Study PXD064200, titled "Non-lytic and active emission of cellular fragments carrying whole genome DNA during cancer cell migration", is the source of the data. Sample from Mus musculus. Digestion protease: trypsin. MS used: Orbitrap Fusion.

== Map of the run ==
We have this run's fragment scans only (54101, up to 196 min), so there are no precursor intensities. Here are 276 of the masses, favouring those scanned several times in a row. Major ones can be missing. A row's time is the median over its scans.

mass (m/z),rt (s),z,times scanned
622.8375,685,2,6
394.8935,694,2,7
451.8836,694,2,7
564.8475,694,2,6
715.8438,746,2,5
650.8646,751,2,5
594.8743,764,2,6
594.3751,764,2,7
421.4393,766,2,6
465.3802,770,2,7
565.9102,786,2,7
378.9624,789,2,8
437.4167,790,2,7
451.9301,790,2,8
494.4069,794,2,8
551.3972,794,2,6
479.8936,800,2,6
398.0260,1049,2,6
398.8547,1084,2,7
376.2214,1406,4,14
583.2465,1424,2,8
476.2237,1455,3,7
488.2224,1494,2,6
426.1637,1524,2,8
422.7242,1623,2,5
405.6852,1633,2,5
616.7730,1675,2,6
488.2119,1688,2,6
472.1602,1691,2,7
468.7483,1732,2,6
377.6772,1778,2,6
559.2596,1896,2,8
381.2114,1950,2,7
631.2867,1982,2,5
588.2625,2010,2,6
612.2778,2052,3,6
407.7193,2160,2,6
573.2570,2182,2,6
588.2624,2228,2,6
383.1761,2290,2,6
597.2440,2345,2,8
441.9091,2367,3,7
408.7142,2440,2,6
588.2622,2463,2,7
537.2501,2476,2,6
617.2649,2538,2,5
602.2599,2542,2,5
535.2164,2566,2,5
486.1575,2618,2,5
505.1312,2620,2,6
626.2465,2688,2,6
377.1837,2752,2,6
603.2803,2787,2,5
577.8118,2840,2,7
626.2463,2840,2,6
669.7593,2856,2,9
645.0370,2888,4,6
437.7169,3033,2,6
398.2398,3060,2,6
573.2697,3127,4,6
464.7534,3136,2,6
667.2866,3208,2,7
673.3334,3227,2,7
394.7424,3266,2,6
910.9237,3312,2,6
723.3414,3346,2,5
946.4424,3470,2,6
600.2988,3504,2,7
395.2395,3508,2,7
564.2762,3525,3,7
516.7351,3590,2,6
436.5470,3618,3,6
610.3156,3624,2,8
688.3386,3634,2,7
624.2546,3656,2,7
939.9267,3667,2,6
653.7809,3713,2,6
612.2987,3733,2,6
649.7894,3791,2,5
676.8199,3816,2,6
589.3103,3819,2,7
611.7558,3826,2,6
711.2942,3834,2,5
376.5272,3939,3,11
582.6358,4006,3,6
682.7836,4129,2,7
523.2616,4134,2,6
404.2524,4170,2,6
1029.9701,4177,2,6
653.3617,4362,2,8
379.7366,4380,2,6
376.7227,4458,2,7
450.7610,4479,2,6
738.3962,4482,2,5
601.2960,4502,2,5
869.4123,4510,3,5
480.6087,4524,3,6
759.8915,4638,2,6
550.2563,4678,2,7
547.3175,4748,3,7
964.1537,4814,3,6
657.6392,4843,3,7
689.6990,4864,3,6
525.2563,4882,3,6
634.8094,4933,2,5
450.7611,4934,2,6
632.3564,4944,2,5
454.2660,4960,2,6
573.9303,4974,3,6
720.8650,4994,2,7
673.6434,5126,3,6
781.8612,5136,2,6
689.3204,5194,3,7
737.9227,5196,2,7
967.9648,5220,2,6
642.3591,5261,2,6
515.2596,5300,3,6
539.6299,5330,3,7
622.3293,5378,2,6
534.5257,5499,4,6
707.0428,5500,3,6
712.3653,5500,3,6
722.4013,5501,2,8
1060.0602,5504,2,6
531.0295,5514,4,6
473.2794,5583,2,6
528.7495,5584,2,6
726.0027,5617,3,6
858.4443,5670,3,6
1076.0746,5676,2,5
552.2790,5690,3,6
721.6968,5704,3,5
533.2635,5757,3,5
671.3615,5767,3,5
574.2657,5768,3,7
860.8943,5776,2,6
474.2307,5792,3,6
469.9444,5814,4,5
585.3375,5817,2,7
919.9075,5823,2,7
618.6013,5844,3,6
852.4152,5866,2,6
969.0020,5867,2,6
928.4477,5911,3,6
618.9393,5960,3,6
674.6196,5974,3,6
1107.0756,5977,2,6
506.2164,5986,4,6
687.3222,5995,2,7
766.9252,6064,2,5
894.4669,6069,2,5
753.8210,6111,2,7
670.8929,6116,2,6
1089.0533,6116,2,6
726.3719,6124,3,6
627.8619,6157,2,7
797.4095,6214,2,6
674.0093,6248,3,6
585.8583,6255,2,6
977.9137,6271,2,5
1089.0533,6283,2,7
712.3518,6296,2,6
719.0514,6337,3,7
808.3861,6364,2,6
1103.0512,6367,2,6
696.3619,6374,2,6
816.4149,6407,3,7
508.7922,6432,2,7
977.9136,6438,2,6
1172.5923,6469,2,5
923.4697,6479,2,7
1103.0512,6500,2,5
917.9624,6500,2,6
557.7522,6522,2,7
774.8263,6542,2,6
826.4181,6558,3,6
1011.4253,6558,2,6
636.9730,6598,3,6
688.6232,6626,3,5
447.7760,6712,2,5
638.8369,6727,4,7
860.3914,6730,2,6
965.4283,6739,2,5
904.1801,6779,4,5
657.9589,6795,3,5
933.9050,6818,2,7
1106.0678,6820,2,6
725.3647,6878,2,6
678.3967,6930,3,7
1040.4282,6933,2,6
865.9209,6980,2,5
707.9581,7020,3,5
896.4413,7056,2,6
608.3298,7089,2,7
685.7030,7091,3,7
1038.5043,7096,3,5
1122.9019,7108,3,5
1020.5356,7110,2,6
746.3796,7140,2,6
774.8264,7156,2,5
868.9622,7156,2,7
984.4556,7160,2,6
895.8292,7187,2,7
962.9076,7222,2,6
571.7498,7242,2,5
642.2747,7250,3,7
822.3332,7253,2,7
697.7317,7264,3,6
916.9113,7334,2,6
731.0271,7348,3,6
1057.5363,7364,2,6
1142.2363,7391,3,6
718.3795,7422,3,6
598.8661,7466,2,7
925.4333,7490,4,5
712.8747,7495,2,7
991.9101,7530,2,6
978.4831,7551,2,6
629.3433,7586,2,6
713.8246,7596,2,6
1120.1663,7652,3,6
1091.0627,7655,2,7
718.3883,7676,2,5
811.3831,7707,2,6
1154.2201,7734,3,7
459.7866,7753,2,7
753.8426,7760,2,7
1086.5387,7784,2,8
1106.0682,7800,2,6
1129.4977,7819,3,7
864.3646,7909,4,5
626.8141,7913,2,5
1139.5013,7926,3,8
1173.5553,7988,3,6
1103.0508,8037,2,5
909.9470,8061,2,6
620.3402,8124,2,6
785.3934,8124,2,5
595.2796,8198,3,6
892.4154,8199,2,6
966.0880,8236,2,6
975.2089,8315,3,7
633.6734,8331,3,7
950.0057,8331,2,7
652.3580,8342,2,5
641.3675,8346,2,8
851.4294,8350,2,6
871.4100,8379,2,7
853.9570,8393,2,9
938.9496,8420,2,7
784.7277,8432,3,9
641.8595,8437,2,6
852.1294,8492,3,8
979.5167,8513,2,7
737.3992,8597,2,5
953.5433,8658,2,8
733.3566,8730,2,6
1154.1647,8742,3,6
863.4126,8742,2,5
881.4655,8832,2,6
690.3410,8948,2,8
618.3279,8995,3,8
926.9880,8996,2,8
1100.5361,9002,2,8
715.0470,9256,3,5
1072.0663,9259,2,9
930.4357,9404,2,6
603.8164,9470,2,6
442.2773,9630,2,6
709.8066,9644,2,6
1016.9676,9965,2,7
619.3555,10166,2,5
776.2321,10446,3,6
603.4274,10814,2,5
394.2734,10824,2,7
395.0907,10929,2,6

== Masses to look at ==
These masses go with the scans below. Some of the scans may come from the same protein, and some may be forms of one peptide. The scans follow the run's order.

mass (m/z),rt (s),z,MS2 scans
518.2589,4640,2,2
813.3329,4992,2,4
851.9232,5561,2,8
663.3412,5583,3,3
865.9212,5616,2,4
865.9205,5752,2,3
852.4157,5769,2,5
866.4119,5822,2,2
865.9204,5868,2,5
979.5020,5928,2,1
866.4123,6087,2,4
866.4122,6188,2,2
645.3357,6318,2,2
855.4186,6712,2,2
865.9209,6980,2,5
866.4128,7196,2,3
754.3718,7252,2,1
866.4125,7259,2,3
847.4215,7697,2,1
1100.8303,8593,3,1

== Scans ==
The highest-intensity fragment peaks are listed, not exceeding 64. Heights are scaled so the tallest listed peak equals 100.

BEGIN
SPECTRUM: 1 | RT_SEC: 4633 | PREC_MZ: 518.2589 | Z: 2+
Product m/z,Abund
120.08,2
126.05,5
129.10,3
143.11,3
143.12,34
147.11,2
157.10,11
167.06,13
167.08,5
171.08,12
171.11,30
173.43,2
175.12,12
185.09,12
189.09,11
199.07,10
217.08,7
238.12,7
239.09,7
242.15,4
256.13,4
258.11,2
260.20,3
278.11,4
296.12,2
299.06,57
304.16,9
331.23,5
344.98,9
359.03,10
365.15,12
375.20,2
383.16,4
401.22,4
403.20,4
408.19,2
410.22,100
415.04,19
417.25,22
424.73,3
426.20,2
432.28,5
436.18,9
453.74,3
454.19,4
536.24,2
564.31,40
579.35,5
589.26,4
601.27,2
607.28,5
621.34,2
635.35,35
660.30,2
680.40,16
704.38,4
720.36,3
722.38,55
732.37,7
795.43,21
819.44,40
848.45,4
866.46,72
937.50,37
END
Proposed sequence: ESPSAFLER (confidence 0.99)
Peak annotations: y7^2 (410.22) | y6 (722.38) | y4 (564.31) | y7 (819.44) | y5 (635.35) | y3 (417.25) | SP internal (185.09) | y1 (175.12) | SP-CO internal (157.10) | a2 (189.09) | b2-H2O (199.07) | y2 (304.16) | PSA-H2O internal (238.12) | b2 (217.08) | SP-H2O internal (167.08) | y6-H2O (704.38) | y7-H2O^2 (401.22) | PSA internal (256.13) | b5-H2O (454.19) | b4-H2O (383.16) | PSAF internal (403.20) | y8^2 (453.74) | immonium F (120.08) | b3-H2O (296.12)

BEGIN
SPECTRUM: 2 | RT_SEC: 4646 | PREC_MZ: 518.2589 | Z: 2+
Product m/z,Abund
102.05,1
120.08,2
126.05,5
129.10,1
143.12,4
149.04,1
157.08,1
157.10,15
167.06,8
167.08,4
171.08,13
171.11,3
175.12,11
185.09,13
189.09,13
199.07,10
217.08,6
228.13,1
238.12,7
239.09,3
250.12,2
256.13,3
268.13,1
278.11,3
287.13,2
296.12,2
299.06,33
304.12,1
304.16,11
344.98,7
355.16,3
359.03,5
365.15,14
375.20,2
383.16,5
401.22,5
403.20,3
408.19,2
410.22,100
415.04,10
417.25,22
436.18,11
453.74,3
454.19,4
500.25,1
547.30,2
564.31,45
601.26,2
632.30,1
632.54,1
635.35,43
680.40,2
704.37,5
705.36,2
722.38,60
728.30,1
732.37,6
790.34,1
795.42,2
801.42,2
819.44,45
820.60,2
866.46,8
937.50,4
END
The same precursor as scan 1 and at about the same time. Recurring here: scan 1's y2, y3, y4, y5, y6, y7, y7^2 and y8^2.
Proposed sequence: ESPSAFLER (confidence 0.99)
Peak annotations: y7^2 (410.22) | y6 (722.38) | y4 (564.31) | y7 (819.44) | y5 (635.35) | y3 (417.25) | SP-CO internal (157.10) | a2 (189.09) | SP internal (185.09) | y1 (175.12) | y2 (304.16) | b2-H2O (199.07) | PSA-H2O internal (238.12) | b2 (217.08) | b4-H2O (383.16) | y7-H2O^2 (401.22) | y6-H2O (704.37) | SP-H2O internal (167.08) | b5-H2O (454.19) | PSA internal (256.13) | PSAF internal (403.20) | y8^2 (453.74) | b3-H2O (296.12) | y6-NH3 (705.36) | y2-NH3 (287.13) | b6-H2O (601.26) | y7-H2O (801.42) | immonium F (120.08) | a1 (102.05)

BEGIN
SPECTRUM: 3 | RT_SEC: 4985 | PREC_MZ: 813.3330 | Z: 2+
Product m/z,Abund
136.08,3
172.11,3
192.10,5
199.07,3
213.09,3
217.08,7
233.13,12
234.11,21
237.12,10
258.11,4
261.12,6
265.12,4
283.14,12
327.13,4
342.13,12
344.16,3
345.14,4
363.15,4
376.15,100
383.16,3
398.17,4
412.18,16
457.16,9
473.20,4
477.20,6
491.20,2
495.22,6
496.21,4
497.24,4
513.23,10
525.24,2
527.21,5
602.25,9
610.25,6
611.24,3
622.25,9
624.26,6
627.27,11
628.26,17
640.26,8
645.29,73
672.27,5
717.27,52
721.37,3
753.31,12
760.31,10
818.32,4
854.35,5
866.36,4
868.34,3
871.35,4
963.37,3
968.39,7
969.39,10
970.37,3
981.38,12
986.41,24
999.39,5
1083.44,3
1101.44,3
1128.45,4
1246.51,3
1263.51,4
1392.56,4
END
Proposed sequence: YTPYDPEDPGQETN (confidence 0.99)
Peak annotations: PYD internal (376.15) | y6 (645.29) | PYDPED internal (717.27) | y9 (986.41) | y2 (234.11) | y6-NH3 (628.26) | PGQE internal (412.18) | PY-CO internal (233.13) | DPE internal (342.13) | PGQ internal (283.14) | b8 (981.38) | y6-H2O (627.27) | y7 (760.31) | a2 (237.12) | y9-NH3 (969.39) | PGQET internal (513.23) | DPED internal (457.16) | PYDPE internal (602.25) | b5-H2O (622.25) | b5 (640.26) | y2-NH3 (217.08) | y9-H2O (968.39) | TPYD internal (477.20) | PEDPGQ internal (624.26) | PY internal (261.12) | b2 (265.12) | b11 (1263.51) | y4-H2O (473.20) | DPGQ internal (398.17) | y3 (363.15) | y8-H2O (871.35) | QE internal (258.11) | b12 (1392.56) | y3-H2O (345.14) | b7 (866.36) | a4 (497.24) | immonium Y (136.08) | DP internal (213.09) | y10 (1101.44) | b8-H2O (963.37) | b3-H2O (344.16) | y4 (491.20) | b4 (525.24)

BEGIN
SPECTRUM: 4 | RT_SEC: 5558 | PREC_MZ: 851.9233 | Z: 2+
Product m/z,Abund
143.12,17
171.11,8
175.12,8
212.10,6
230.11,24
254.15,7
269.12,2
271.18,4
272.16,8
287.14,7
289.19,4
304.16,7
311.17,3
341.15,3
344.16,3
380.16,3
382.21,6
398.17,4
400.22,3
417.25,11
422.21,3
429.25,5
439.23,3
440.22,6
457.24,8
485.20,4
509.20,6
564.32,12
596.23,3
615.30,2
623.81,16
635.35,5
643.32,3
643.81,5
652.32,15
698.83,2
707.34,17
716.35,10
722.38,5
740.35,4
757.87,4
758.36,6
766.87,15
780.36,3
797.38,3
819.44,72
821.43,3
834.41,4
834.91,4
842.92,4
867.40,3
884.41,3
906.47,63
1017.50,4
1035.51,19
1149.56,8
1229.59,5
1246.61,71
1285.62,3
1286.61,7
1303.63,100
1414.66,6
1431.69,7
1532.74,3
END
Against scan 1, the neutral mass is about 667.33 Da heavier. Recurring here: scan 1's y1, y2, y3, y4, y5, y6 and y7. Moved by the same mass: scan 1's b2 to 884.41 (b9 here).
Proposed sequence: GITQGPNESPSAFLER (confidence 0.99)
Peak annotations: y12 (1303.63) | y7 (819.44) | y11 (1246.61) | y8 (906.47) | TQ internal (230.11) | y9 (1035.51) | y13-H2O^2 (707.34) | a2 (143.12) | y11^2 (623.81) | y12^2 (652.32) | y14^2 (766.87) | y4 (564.32) | y3 (417.25) | y13^2 (716.35) | y1 (175.12) | b2 (171.11) | b3 (272.16) | y10 (1149.56) | b5 (457.24) | y2 (304.16) | b13 (1286.61) | b3-H2O (254.15) | y13 (1431.69) | y2-NH3 (287.14) | PN internal (212.10) | y13-NH3 (1414.66) | b5-NH3 (440.22) | b4-H2O (382.21) | y14-NH3^2 (758.36) | y6 (722.38) | a5 (429.25) | y12-NH3^2 (643.81) | y11-NH3 (1229.59) | y5 (635.35) | precursor-H2O^2 (842.92) | GPNE internal (398.17) | y14-H2O^2 (757.87) | y9-H2O (1017.50) | b9 (884.41) | PNE internal (341.15) | b8 (797.38) | b5-H2O (439.23) | y12-H2O^2 (643.32) | b4 (400.22) | y14 (1532.74) | b8-NH3 (780.36) | y12-H2O (1285.62) | GPN internal (269.12) | y11-NH3^2 (615.30)

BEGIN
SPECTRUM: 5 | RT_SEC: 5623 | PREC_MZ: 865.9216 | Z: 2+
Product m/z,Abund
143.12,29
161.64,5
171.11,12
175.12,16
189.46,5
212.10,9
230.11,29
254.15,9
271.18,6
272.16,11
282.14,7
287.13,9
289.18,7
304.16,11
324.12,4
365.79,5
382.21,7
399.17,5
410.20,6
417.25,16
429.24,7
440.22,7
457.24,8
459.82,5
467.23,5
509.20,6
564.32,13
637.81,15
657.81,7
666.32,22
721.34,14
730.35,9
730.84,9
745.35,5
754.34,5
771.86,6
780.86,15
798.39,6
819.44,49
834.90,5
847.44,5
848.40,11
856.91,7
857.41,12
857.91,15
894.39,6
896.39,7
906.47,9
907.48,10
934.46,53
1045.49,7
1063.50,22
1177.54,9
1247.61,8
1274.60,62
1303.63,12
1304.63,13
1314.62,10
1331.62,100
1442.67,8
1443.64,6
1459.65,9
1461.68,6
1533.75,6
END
Relative to scan 4, this peptide measures about 28.00 Da heavier. The peaks in common include scan 4's b2, b3, b5, y1, y2, y3, y4 and y7. Shifted by that mass, divided by the ion's charge: scan 4's y8 to 934.46, y9 to 1063.50, y10 to 1177.54, y11 to 1274.60, y11^2 to 637.81.
Proposed sequence: GITQGPNES[+27.9949]PSAFLER (confidence 0.90)
Peak annotations: y12 (1331.62) | y11 (1274.60) | y8 (934.46) | y7 (819.44) | TQ internal (230.11) | a2 (143.12) | y12^2 (666.32) | y9 (1063.50) | y3 (417.25) | y1 (175.12) | y14^2 (780.86) | y11^2 (637.81) | precursor-NH3^2+i (857.91) | y13-H2O^2 (721.34) | y4 (564.32) | precursor-NH3^2 (857.41) | b2 (171.11) | y2 (304.16) | b3 (272.16) | b3-H2O (254.15) | y2-NH3 (287.13) | PN internal (212.10) | y13 (1459.65) | y13^2 (730.35) | y10 (1177.54) | b5 (457.24) | y13-NH3 (1442.67) | y12-NH3^2 (657.81) | b5-NH3 (440.22) | a5 (429.24) | b4-H2O (382.21) | y9-H2O (1045.49) | precursor-H2O^2 (856.91) | y14-H2O^2 (771.86) | b9-H2O (894.39)

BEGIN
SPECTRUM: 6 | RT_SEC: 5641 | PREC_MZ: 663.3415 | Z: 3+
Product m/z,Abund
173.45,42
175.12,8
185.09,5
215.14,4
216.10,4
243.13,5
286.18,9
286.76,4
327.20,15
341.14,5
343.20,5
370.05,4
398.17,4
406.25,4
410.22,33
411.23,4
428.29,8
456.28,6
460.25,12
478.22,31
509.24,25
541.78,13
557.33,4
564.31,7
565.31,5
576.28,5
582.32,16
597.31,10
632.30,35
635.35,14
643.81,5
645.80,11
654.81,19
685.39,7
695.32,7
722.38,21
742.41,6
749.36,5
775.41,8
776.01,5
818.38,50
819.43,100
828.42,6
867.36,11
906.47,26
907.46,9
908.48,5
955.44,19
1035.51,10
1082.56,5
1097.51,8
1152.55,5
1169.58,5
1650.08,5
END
Relative to scan 4, this peptide measures about 285.17 Da heavier. Recurring here: scan 4's y1, y4, y5, y6, y7, y8 and y9. Moved by the same mass: that scan's b2 to 456.28 (b4 here), b3 to 557.33 (b5 here), b4 to 685.39 (b6 here), b5 to 742.41 (b7 here), b8 to 1082.56 (b10 here).
Proposed sequence: VK[+58.0055]GITQGPNESPSAFLER (confidence 0.75) / something unlisted (confidence 0.25)
Peak annotations: y7 (819.43) | y7^2 (410.22) | y8 (906.47) | y6 (722.38) | y5 (635.35) | b10^2 (541.78) | y9 (1035.51) | b17^2 (907.46) | b2 (286.18) | a4 (428.29) | y1 (175.12) | y4 (564.31) | b6 (685.39) | b4 (456.28) | b7 (742.41) | b11 (1169.58) | b10 (1082.56) | y12-NH3^2 (643.81) | b11-NH3 (1152.55) | SP internal (185.09) | b11-H2O^2 (576.28) | b3 (343.20) | LE internal (243.13) | GPNE internal (398.17) | b5 (557.33) | b8-H2O^2 (411.23) | IT internal (215.14)

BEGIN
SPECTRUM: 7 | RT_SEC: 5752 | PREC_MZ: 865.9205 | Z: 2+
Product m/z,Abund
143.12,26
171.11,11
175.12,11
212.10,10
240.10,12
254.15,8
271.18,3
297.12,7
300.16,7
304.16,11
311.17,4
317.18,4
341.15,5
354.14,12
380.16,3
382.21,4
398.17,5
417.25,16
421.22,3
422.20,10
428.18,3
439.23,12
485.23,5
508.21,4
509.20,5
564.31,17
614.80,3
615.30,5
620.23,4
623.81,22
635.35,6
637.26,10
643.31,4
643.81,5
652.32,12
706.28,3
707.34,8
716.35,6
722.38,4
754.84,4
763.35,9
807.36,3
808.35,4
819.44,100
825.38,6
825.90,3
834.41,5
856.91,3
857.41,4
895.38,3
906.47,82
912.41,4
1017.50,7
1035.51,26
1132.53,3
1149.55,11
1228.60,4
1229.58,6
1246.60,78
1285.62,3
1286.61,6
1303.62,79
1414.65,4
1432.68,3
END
The same precursor as scan 5, but 2 min later. A modification may sit on another residue here, which would move the fragments between the two sites. Shared peaks include scan 5's b2, y1, y2, y3, y4 and y7.
Proposed sequence: GIT[+27.9949]QGPNESPSAFLER (confidence 0.85) / [+27.9949]-GITQGPNESPSAFLER (confidence 0.05)
Too few site-determining ions to place the modification firmly.
Peak annotations under the best match: y7 (819.44) | y8 (906.47) | y12 (1303.62) | y11 (1246.60) | y9 (1035.51) | a2 (143.12) | y11^2 (623.81) | y4 (564.31) | y3 (417.25) | y12^2 (652.32) | y10 (1149.55) | b2 (171.11) | y2 (304.16) | y1 (175.12) | PN internal (212.10) | y13-H2O^2 (707.34) | y9-H2O (1017.50) | b3 (300.16) | y12-NH3 (1286.61) | y5 (635.35) | b8 (825.38) | y11-NH3 (1229.58) | y13^2 (716.35) | y12-NH3^2 (643.81) | b5 (485.23) | y11-NH3^2 (615.30) | PNE internal (341.15) | GPNE internal (398.17) | y13-NH3 (1414.65) | y6 (722.38) | b9 (912.41) | b8-NH3 (808.35) | precursor-NH3^2 (857.41) | y12-H2O^2 (643.31) | y11-H2O (1228.60) | y11-H2O^2 (614.80) | PNES internal (428.18) | b8-H2O (807.36) | b9-NH3 (895.38) | y12-H2O (1285.62) | precursor-H2O^2 (856.91) | y10-NH3 (1132.53)

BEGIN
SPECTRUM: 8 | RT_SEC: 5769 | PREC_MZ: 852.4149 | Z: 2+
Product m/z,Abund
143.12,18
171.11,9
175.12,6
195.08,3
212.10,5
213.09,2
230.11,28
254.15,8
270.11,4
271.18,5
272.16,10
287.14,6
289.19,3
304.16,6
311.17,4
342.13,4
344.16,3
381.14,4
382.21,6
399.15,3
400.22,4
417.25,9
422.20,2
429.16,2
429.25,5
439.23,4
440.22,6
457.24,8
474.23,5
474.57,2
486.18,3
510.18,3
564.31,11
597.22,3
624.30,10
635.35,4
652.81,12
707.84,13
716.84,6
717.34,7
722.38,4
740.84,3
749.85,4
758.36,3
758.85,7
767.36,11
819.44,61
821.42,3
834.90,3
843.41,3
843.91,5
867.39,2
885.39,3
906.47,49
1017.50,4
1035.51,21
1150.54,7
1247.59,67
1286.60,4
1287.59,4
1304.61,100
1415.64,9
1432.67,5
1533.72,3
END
Compared with scan 1, this peptide measures about 668.31 Da heavier. Recurring here: that scan's y1, y2, y3, y4, y5, y6 and y7. Shifted by that mass: that scan's b2 to 885.39 (b9 here).
Proposed sequence: GITQGPDESPSAFLER (confidence 0.99)
Peak annotations: y12 (1304.61) | y11 (1247.59) | y7 (819.44) | y8 (906.47) | TQ internal (230.11) | y9 (1035.51) | a2 (143.12) | y13-H2O^2 (707.84) | y12^2 (652.81) | y4 (564.31) | y14^2 (767.36) | y11^2 (624.30) | b3 (272.16) | y3 (417.25) | y13-NH3 (1415.64) | b2 (171.11) | b5 (457.24) | b3-H2O (254.15) | y10 (1150.54) | y14-NH3^2 (758.85) | y13^2+i (717.34) | y13^2 (716.84) | b4-H2O (382.21) | y1 (175.12) | b5-NH3 (440.22) | y2-NH3 (287.14) | y2 (304.16) | precursor-NH3^2 (843.91) | a5 (429.25) | y13 (1432.67) | TQ-H2O internal (212.10) | b4 (400.22) | b5-H2O (439.23) | y5 (635.35) | y9-H2O (1017.50) | b13 (1287.59) | y12-H2O (1286.60) | GPD internal (270.11) | y6 (722.38) | PDE internal (342.13) | precursor-H2O^2 (843.41) | y14 (1533.72) | GPDE internal (399.15) | y14-H2O^2 (758.36) | b9 (885.39) | b9-H2O (867.39) | PDES internal (429.16) | PD internal (213.09)

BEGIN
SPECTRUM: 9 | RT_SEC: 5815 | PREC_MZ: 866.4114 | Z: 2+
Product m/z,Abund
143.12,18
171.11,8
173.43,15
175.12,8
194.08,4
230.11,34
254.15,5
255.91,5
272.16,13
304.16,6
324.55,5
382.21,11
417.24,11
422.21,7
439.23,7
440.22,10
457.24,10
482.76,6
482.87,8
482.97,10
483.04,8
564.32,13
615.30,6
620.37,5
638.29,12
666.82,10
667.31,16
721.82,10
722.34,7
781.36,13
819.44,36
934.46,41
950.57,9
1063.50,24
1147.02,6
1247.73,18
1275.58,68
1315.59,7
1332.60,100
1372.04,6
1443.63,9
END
Against scan 8, the neutral mass is about 27.99 Da heavier. Shared peaks include scan 8's b2, b3, b5, y1, y2, y3, y4 and y7. Shifted by that mass, divided by the ion's charge: that scan's b13 to 1315.59, y8 to 934.46, y9 to 1063.50, y11 to 1275.58, y11^2 to 638.29.
Proposed sequence: GITQGPDES[+27.9949]PSAFLER (confidence 0.90)
Peak annotations: y12 (1332.60) | y11 (1275.58) | y8 (934.46) | y7 (819.44) | TQ internal (230.11) | y9 (1063.50) | a2 (143.12) | b3 (272.16) | y14^2 (781.36) | y4 (564.32) | y11^2 (638.29) | b4-H2O (382.21) | y3 (417.24) | b5-NH3 (440.22) | y13-H2O^2 (721.82) | b5 (457.24) | y13-NH3 (1443.63) | y1 (175.12) | b2 (171.11) | b13 (1315.59) | b5-H2O (439.23) | y2 (304.16) | b3-H2O (254.15)

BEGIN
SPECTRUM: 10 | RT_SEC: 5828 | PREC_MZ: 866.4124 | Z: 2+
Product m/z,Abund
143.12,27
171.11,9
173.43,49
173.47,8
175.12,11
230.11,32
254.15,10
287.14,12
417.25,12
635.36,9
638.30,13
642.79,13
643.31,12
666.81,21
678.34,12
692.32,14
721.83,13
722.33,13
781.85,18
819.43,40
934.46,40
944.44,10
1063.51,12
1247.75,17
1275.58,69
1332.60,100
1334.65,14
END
Same precursor as scan 9 and at about the same time. Shared peaks include that scan's y1, y3, y7, y8, y9, y11, y11^2 and y12.
Proposed sequence: GITQGPDES[+27.9949]PSAFLER (confidence 0.90)
Peak annotations: y12 (1332.60) | y11 (1275.58) | y7 (819.43) | y8 (934.46) | TQ internal (230.11) | a2 (143.12) | y12^2 (666.81) | y11^2 (638.30) | y13-NH3^2 (722.33) | y13-H2O^2 (721.83) | y3 (417.25) | y9 (1063.51) | y2-NH3 (287.14) | y1 (175.12) | b3-H2O (254.15) | b2 (171.11) | y5 (635.36)

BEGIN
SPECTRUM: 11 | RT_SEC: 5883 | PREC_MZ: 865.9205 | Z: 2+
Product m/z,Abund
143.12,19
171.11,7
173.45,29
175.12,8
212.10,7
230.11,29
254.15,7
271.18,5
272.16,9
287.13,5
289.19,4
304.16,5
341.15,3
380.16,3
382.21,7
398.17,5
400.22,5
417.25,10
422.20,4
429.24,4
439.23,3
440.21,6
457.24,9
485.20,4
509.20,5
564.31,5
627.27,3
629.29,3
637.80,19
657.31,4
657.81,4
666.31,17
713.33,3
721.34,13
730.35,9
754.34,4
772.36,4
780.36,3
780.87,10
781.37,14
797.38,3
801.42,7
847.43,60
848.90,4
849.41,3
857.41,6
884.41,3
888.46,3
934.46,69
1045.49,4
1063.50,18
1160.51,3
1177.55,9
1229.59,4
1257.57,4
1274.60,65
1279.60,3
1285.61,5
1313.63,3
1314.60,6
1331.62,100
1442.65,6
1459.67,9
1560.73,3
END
The same precursor as scan 7, but 2 min later. A modification may sit on another residue here, which would move the fragments between the two sites. Recurring here: scan 7's b2, y1, y2, y3 and y4.
Proposed sequence: GITQGPNESPS[+27.9949]AFLER (confidence 0.85) / something unlisted (confidence 0.15)
Peak annotations: y12 (1331.62) | y8 (934.46) | y11 (1274.60) | y7 (847.43) | TQ internal (230.11) | y11^2 (637.80) | a2 (143.12) | y9 (1063.50) | y12^2 (666.31) | y14^2+i (781.37) | y13-H2O^2 (721.34) | y14^2 (780.87) | y3 (417.25) | b5 (457.24) | y13^2 (730.35) | y10 (1177.55) | y13 (1459.67) | b3 (272.16) | y1 (175.12) | b2 (171.11) | b4-H2O (382.21) | PN internal (212.10) | b3-H2O (254.15) | b13 (1314.60) | y13-NH3 (1442.65) | precursor-NH3^2 (857.41) | b5-NH3 (440.21) | y4 (564.31) | y2 (304.16) | y2-NH3 (287.13) | b4 (400.22) | GPNE internal (398.17) | y11-NH3 (1257.57) | y12-NH3^2 (657.81) | y9-H2O (1045.49) | y12-H2O^2 (657.31) | y14-NH3^2 (772.36) | a5 (429.24) | PNE internal (341.15) | y12-H2O (1313.63) | b8 (797.38) | b5-H2O (439.23) | y10-NH3 (1160.51) | y14 (1560.73) | b8-NH3 (780.36) | y11-NH3^2 (629.29) | b9 (884.41)

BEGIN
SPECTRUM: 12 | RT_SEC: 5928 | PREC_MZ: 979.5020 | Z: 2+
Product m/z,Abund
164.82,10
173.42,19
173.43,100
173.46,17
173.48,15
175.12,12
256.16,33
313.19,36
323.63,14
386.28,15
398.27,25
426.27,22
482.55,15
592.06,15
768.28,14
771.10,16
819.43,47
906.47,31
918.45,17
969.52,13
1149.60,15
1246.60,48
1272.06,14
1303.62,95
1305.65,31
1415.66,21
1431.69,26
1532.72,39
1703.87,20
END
Compared with scan 7, the neutral mass is about 227.16 Da heavier. The peaks in common include that scan's y1, y7, y8, y11 and y12.
Proposed sequence: [+27.9949]-VKGITQGPNESPSAFLER (confidence 0.55) / VK[+27.9949]GITQGPNESPSAFLER (confidence 0.35)
Too few site-determining ions to place the modification firmly.
Peak annotations under the best match: y12 (1303.62) | y11 (1246.60) | y7 (819.43) | y14 (1532.72) | b3 (313.19) | b2 (256.16) | y8 (906.47) | b13-H2O (1305.65) | y13 (1431.69) | a4 (398.27) | b4 (426.27) | y1 (175.12)

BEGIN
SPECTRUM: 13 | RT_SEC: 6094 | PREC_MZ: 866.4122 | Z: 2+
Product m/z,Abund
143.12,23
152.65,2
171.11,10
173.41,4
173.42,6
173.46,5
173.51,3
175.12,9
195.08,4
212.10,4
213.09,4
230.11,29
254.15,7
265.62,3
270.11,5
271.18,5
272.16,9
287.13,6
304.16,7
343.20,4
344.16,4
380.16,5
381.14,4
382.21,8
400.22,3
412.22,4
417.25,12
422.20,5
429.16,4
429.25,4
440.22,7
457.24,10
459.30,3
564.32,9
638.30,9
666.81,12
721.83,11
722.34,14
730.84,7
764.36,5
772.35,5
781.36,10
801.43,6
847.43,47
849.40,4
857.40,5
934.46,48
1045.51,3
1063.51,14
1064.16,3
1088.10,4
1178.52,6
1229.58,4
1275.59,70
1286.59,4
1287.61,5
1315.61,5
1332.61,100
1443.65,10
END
The same precursor as scan 10, but 4 min later. A modification may sit on another residue here, which would move the fragments between the two sites. The peaks in common include scan 10's y1, y3, y8, y9, y11, y11^2, y12 and y12^2.
Proposed sequence: GITQGPDESPS[+27.9949]AFLER (confidence 0.85) / something unlisted (confidence 0.15)
Peak annotations: y12 (1332.61) | y11 (1275.59) | y8 (934.46) | y7 (847.43) | TQ internal (230.11) | a2 (143.12) | y13-H2O^2+i (722.34) | y9 (1063.51) | y3 (417.25) | y12^2 (666.81) | y13-H2O^2 (721.83) | b5 (457.24) | b2 (171.11) | y13-NH3 (1443.65) | y14^2 (781.36) | y11^2 (638.30) | y4 (564.32) | y1 (175.12) | b3 (272.16) | b4-H2O (382.21) | b5-NH3 (440.22) | b3-H2O (254.15) | y2 (304.16) | y13^2 (730.84) | y10 (1178.52) | y2-NH3 (287.13) | precursor-H2O^2 (857.40) | y14-H2O^2 (772.35) | GPD internal (270.11) | TQ-H2O internal (212.10) | a5 (429.25) | PD internal (213.09) | PDES internal (429.16) | ITQ internal (343.20) | y9-H2O (1045.51) | b4 (400.22)

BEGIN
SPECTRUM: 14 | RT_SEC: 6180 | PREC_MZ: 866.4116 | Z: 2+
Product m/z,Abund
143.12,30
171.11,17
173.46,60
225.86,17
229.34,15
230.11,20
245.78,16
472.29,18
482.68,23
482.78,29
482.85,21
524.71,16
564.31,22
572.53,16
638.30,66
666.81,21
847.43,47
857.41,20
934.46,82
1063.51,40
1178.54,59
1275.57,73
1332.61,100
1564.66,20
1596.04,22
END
Same precursor as scan 9, but 6 min later. A modification may sit on another residue here, which would move the fragments between the two sites. Recurring here: that scan's b2, y4, y8, y9, y11, y11^2 and y12.
Proposed sequence: GITQGPDESPS[+27.9949]AFLER (confidence 0.85) / something unlisted (confidence 0.15)
Peak annotations: y12 (1332.61) | y8 (934.46) | y11 (1275.57) | y11^2 (638.30) | y10 (1178.54) | y7 (847.43) | y9 (1063.51) | a2 (143.12) | y4 (564.31) | y12^2 (666.81) | TQ internal (230.11) | precursor-H2O^2 (857.41) | b2 (171.11)

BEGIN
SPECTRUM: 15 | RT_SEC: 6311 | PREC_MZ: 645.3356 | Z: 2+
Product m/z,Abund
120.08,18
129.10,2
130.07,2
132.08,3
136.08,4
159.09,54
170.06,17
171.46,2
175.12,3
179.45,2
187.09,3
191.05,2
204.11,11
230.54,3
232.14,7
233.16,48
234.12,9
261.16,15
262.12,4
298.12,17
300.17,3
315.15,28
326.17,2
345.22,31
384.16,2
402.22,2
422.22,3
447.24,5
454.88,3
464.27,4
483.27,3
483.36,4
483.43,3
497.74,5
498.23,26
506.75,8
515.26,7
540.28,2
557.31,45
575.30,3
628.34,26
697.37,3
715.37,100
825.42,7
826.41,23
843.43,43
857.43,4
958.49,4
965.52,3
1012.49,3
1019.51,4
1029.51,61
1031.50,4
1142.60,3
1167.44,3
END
Proposed sequence: FIWQSAPDIGR (confidence 0.99)
Peak annotations: y7 (715.37) | y9 (1029.51) | immonium W (159.09) | a2 (233.16) | y5 (557.31) | y8 (843.43) | y3 (345.22) | WQ internal (315.15) | y6 (628.34) | y8-NH3 (826.41) | immonium F (120.08) | b2 (261.16) | y9-NH3^2 (506.75) | y9^2 (515.26) | y8-H2O (825.42) | y2 (232.14) | b3 (447.24) | y1 (175.12) | y10 (1142.60) | y8^2 (422.22) | b4 (575.30) | y9-NH3 (1012.49) | y7-H2O (697.37) | IW internal (300.17) | PDI internal (326.17) | y5-NH3 (540.28)

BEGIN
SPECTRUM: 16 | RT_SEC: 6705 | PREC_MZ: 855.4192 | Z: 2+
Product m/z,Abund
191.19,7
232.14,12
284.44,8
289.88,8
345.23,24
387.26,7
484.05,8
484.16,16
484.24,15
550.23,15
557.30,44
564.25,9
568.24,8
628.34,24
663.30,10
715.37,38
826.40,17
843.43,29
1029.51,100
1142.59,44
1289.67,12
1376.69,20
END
Compared with scan 15, this peptide measures about 420.17 Da heavier. Recurring here: that scan's y2, y3, y5, y6, y7, y8, y9 and y10.
Proposed sequence: VSM[+15.9949]SFIWQSAPDIGR (confidence 0.99)
Peak annotations: y9 (1029.51) | y5 (557.30) | y10 (1142.59) | y7 (715.37) | y8 (843.43) | y3 (345.23) | y6 (628.34) | y12 (1376.69) | y8-NH3 (826.40) | b5-H2O (550.23) | y11 (1289.67) | y2 (232.14) | b5 (568.24)

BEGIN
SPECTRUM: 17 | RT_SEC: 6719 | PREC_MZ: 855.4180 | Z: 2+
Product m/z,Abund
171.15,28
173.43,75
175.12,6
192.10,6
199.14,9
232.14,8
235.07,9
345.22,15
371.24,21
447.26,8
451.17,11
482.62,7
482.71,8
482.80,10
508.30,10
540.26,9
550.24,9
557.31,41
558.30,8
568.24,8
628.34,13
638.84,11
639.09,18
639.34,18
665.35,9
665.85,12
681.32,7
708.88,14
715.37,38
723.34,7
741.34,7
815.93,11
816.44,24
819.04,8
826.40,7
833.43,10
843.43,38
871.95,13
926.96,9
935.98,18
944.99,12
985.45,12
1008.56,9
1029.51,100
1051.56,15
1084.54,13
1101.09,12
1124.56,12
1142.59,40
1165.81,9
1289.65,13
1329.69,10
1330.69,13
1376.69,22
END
The same precursor as scan 16 and at about the same time. Recurring here: scan 16's y5, y6, y7, y8, y9, y10, y11 and y12.
Proposed sequence: VSM[+15.9949]SFIWQSAPDIGR (confidence 0.99)
Peak annotations: y9 (1029.51) | y5 (557.31) | y10 (1142.59) | y7 (715.37) | y8 (843.43) | y12 (1376.69) | y3 (345.22) | y11 (1289.65) | y6 (628.34) | b5-H2O (550.24) | SM[+15.9949] internal (235.07) | b5 (568.24) | y2 (232.14) | b6 (681.32) | y8-NH3 (826.40) | y1 (175.12)

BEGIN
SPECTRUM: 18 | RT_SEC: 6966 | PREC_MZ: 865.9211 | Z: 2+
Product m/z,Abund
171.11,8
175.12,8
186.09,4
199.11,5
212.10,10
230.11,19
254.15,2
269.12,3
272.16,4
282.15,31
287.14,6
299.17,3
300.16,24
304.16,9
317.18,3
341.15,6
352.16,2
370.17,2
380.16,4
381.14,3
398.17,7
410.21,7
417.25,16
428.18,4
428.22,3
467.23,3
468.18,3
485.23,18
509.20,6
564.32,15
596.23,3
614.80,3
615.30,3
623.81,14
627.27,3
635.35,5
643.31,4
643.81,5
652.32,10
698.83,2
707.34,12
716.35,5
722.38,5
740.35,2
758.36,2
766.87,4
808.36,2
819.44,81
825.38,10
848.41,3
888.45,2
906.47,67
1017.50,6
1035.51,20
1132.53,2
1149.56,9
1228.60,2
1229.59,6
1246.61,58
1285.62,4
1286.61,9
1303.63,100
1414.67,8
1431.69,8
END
Same precursor as scan 5, but 22 min later. A modification may sit on another residue here, which would move the fragments between the two sites. Shared peaks include scan 5's y1, y2, y3, y4 and y7.
Proposed sequence: [+27.9949]-GITQGPNESPSAFLER (confidence 0.70) / GIT[+27.9949]QGPNESPSAFLER (confidence 0.05) / something unlisted (confidence 0.25)
Too few site-determining ions to place the modification firmly.
Peak annotations under the best match: y12 (1303.63) | y7 (819.44) | y8 (906.47) | y11 (1246.61) | b3-H2O (282.15) | b3 (300.16) | y9 (1035.51) | TQ internal (230.11) | b5 (485.23) | y3 (417.25) | y4 (564.32) | y11^2 (623.81) | y13-H2O^2 (707.34) | b8 (825.38) | PN internal (212.10) | y12^2 (652.32) | y10 (1149.56) | y12-NH3 (1286.61) | y2 (304.16) | y1 (175.12) | a2 (171.11) | y13-NH3 (1414.67) | y13 (1431.69) | GPNE internal (398.17) | b4-H2O (410.21) | y9-H2O (1017.50) | y11-NH3 (1229.59) | PNE internal (341.15) | y2-NH3 (287.14) | y12-NH3^2 (643.81) | y13^2 (716.35) | y5 (635.35) | y6 (722.38) | b2 (199.11) | y12-H2O (1285.62) | y12-H2O^2 (643.31) | QG internal (186.09) | a3 (272.16) | y14^2 (766.87) | PNES internal (428.18) | y11-NH3^2 (615.30) | b4 (428.22) | GPN internal (269.12) | y11-H2O^2 (614.80) | b5-H2O (467.23) | y10-NH3 (1132.53) | y14-NH3^2 (758.36) | y11-H2O (1228.60) | b8-NH3 (808.36) | y8-H2O (888.45)

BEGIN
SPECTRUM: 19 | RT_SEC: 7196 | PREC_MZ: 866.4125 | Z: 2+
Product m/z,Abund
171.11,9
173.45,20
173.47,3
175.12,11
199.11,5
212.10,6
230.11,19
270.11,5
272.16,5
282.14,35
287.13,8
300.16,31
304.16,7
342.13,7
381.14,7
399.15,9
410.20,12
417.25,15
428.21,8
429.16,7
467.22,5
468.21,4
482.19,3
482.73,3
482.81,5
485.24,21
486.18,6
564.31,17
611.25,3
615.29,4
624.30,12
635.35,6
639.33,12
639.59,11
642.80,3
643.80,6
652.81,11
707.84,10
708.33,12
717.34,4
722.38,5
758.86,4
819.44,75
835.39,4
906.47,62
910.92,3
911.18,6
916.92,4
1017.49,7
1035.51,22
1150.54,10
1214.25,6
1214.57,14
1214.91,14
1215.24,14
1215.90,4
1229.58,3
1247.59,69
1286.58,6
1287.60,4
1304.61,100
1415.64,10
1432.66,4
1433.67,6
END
The same precursor as scan 10, but 23 min later. A modification may sit on another residue here, which would move the fragments between the two sites. The peaks in common include that scan's y1, y3, y5 and y7.
Proposed sequence: [+27.9949]-GITQGPDESPSAFLER (confidence 0.55) / GIT[+27.9949]QGPDESPSAFLER (confidence 0.25) / something unlisted (confidence 0.20)
Too few site-determining ions to place the modification firmly.
Peak annotations under the best match: y12 (1304.61) | y7 (819.44) | y11 (1247.59) | y8 (906.47) | b3-H2O (282.14) | b3 (300.16) | y9 (1035.51) | b5 (485.24) | TQ internal (230.11) | y4 (564.31) | y3 (417.25) | y11^2 (624.30) | b4-H2O (410.20) | y13-H2O^2+i (708.33) | y12^2 (652.81) | y1 (175.12) | y13-H2O^2 (707.84) | y13-NH3 (1415.64) | y10 (1150.54) | a2 (171.11) | GPDE internal (399.15) | b4 (428.21) | y2-NH3 (287.13) | PDE internal (342.13) | PDES internal (429.16) | y2 (304.16) | y9-H2O (1017.49) | y13+i (1433.67) | y12-H2O^2 (643.80) | y5 (635.35) | TQ-H2O internal (212.10) | b2 (199.11) | GPD internal (270.11) | y6 (722.38) | a3 (272.16) | b5-H2O (467.22) | y13 (1432.66) | b5-NH3 (468.21) | y11-H2O^2 (615.29) | y11-H2O (1229.58)

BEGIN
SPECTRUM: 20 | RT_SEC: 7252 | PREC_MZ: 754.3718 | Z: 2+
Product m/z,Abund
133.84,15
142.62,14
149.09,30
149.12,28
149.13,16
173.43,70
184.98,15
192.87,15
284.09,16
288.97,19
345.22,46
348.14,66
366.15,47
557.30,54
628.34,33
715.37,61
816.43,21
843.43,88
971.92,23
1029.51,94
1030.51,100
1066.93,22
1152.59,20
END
Relative to scan 15, the neutral mass is about 218.07 Da heavier. Recurring here: that scan's y3, y5, y6, y7, y8 and y9.
Proposed sequence: MSFIWQSAPDIGR (confidence 0.99)
Peak annotations: y9+i (1030.51) | y9 (1029.51) | y8 (843.43) | b3-H2O (348.14) | y7 (715.37) | y5 (557.30) | b3 (366.15) | y3 (345.22) | y6 (628.34)

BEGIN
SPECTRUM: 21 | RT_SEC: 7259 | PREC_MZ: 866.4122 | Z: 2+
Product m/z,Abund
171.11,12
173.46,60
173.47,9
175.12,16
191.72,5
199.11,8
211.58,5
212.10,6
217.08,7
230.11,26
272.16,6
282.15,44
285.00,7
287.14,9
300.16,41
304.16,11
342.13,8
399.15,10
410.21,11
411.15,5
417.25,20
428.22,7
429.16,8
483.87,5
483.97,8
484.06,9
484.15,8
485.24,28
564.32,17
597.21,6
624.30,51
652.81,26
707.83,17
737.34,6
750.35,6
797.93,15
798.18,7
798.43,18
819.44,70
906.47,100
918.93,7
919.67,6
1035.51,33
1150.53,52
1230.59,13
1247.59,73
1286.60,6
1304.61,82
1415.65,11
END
The same precursor as scan 13, but 19 min later. A modification may sit on another residue here, which would move the fragments between the two sites. Recurring here: that scan's y1, y2, y3 and y4.
Proposed sequence: [+27.9949]-GITQGPDESPSAFLER (confidence 0.60) / GIT[+27.9949]QGPDESPSAFLER (confidence 0.25) / something unlisted (confidence 0.15)
Too few site-determining ions to place the modification firmly.
Peak annotations under the best match: y8 (906.47) | y12 (1304.61) | y11 (1247.59) | y7 (819.44) | y10 (1150.53) | y11^2 (624.30) | b3-H2O (282.15) | b3 (300.16) | y9 (1035.51) | b5 (485.24) | TQ internal (230.11) | y12^2 (652.81) | y3 (417.25) | y4 (564.32) | y13-H2O^2 (707.83) | y1 (175.12) | a2 (171.11) | y13-NH3 (1415.65) | y2 (304.16) | b4-H2O (410.21) | GPDE internal (399.15) | y2-NH3 (287.14) | b2 (199.11) | PDE internal (342.13) | PDES internal (429.16) | ES internal (217.08) | b4 (428.22) | y12-H2O (1286.60) | TQ-H2O internal (212.10) | a3 (272.16)

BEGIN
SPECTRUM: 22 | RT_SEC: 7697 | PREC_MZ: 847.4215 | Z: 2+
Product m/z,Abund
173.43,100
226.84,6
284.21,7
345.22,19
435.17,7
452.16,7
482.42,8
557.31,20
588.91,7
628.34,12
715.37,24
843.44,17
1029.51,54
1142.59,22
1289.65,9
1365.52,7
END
Compared with scan 17, this peptide measures about 15.99 Da lighter. The peaks in common include that scan's y3, y5, y6, y7, y8, y9, y10 and y11.
Proposed sequence: VSMSFIWQSAPDIGR (confidence 0.99)
Peak annotations: y9 (1029.51) | y7 (715.37) | y10 (1142.59) | y5 (557.31) | y3 (345.22) | y8 (843.44) | y6 (628.34) | y11 (1289.65)

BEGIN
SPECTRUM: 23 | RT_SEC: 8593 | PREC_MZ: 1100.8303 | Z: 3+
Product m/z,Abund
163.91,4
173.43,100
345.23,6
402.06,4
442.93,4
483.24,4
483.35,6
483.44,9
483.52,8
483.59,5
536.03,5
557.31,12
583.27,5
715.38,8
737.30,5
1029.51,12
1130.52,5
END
Relative to scan 22, this peptide measures about 1606.64 Da heavier. The peaks in common include that scan's y3, y5, y7 and y9.
Proposed sequence: YTPYDPEDPGQETNVSMSFIWQSAPDIGR (confidence 0.60) / something unlisted (confidence 0.40)
Peak annotations: y5 (557.31) | y9 (1029.51) | y7 (715.38) | y3 (345.23) | b6 (737.30)

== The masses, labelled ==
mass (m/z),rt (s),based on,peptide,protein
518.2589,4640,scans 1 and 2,ESPSAFLER,Gag-Pol polyprotein (A0A7S8ZXC7)
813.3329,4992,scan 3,YTPYDPEDPGQETN,Gag-Pol polyprotein (A0A7S8ZXC7)
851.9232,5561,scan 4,GITQGPNESPSAFLER,Gag-Pol polyprotein (A0A7S8ZXC7)
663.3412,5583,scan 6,VK[+58.0055]GITQGPNESPSAFLER (uncertain),"Gag-Pol polyprotein (A0A7S8ZXC7), if the peptide is right"
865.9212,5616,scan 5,GITQGPNES[+27.9949]PSAFLER,Gag-Pol polyprotein (A0A7S8ZXC7)
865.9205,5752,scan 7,GIT[+27.9949]QGPNESPSAFLER (site uncertain),Gag-Pol polyprotein (A0A7S8ZXC7)
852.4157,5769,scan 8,GITQGPDESPSAFLER,Gag-Pol polyprotein (A0A7S8ZXC7) (or a close relative)
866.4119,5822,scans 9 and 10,GITQGPDES[+27.9949]PSAFLER,Gag-Pol polyprotein (A0A7S8ZXC7) (or a close relative)
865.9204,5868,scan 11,GITQGPNESPS[+27.9949]AFLER,Gag-Pol polyprotein (A0A7S8ZXC7)
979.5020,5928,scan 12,[+27.9949]-VKGITQGPNESPSAFLER (site uncertain),Gag-Pol polyprotein (A0A7S8ZXC7)
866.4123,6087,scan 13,GITQGPDESPS[+27.9949]AFLER,Gag-Pol polyprotein (A0A7S8ZXC7) (or a close relative)
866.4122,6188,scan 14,GITQGPDESPS[+27.9949]AFLER,Gag-Pol polyprotein (A0A7S8ZXC7) (or a close relative)
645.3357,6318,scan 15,FIWQSAPDIGR,Gag-Pol polyprotein (A0A7S8ZXC7)
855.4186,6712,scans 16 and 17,VSM[+15.9949]SFIWQSAPDIGR,Gag-Pol polyprotein (A0A7S8ZXC7)
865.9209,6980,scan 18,[+27.9949]-GITQGPNESPSAFLER (uncertain),"Gag-Pol polyprotein (A0A7S8ZXC7), if the peptide is right"
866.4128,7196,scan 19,[+27.9949]-GITQGPDESPSAFLER (site uncertain),Gag-Pol polyprotein (A0A7S8ZXC7) (or a close relative)
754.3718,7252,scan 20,MSFIWQSAPDIGR,Gag-Pol polyprotein (A0A7S8ZXC7)
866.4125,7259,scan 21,[+27.9949]-GITQGPDESPSAFLER (site uncertain),Gag-Pol polyprotein (A0A7S8ZXC7) (or a close relative)
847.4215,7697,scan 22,VSMSFIWQSAPDIGR,Gag-Pol polyprotein (A0A7S8ZXC7)
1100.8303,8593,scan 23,YTPYDPEDPGQETNVSMSFIWQSAPDIGR (uncertain),"Gag-Pol polyprotein (A0A7S8ZXC7), if the peptide is right"

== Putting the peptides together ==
- Scans 1, 2, 3, 4, 5, 7, 8, 9, 10, 11, 12, 13, 14, 15, 16, 17, 19, 20, 21 and 22: 8 peptides of Gag-Pol polyprotein (A0A7S8ZXC7). These scans cover residues 353-370 and 378-406 of its 1734 residues. 1 of the peptides could also come from a close relative. Scans 6, 18 and 23 may belong here too.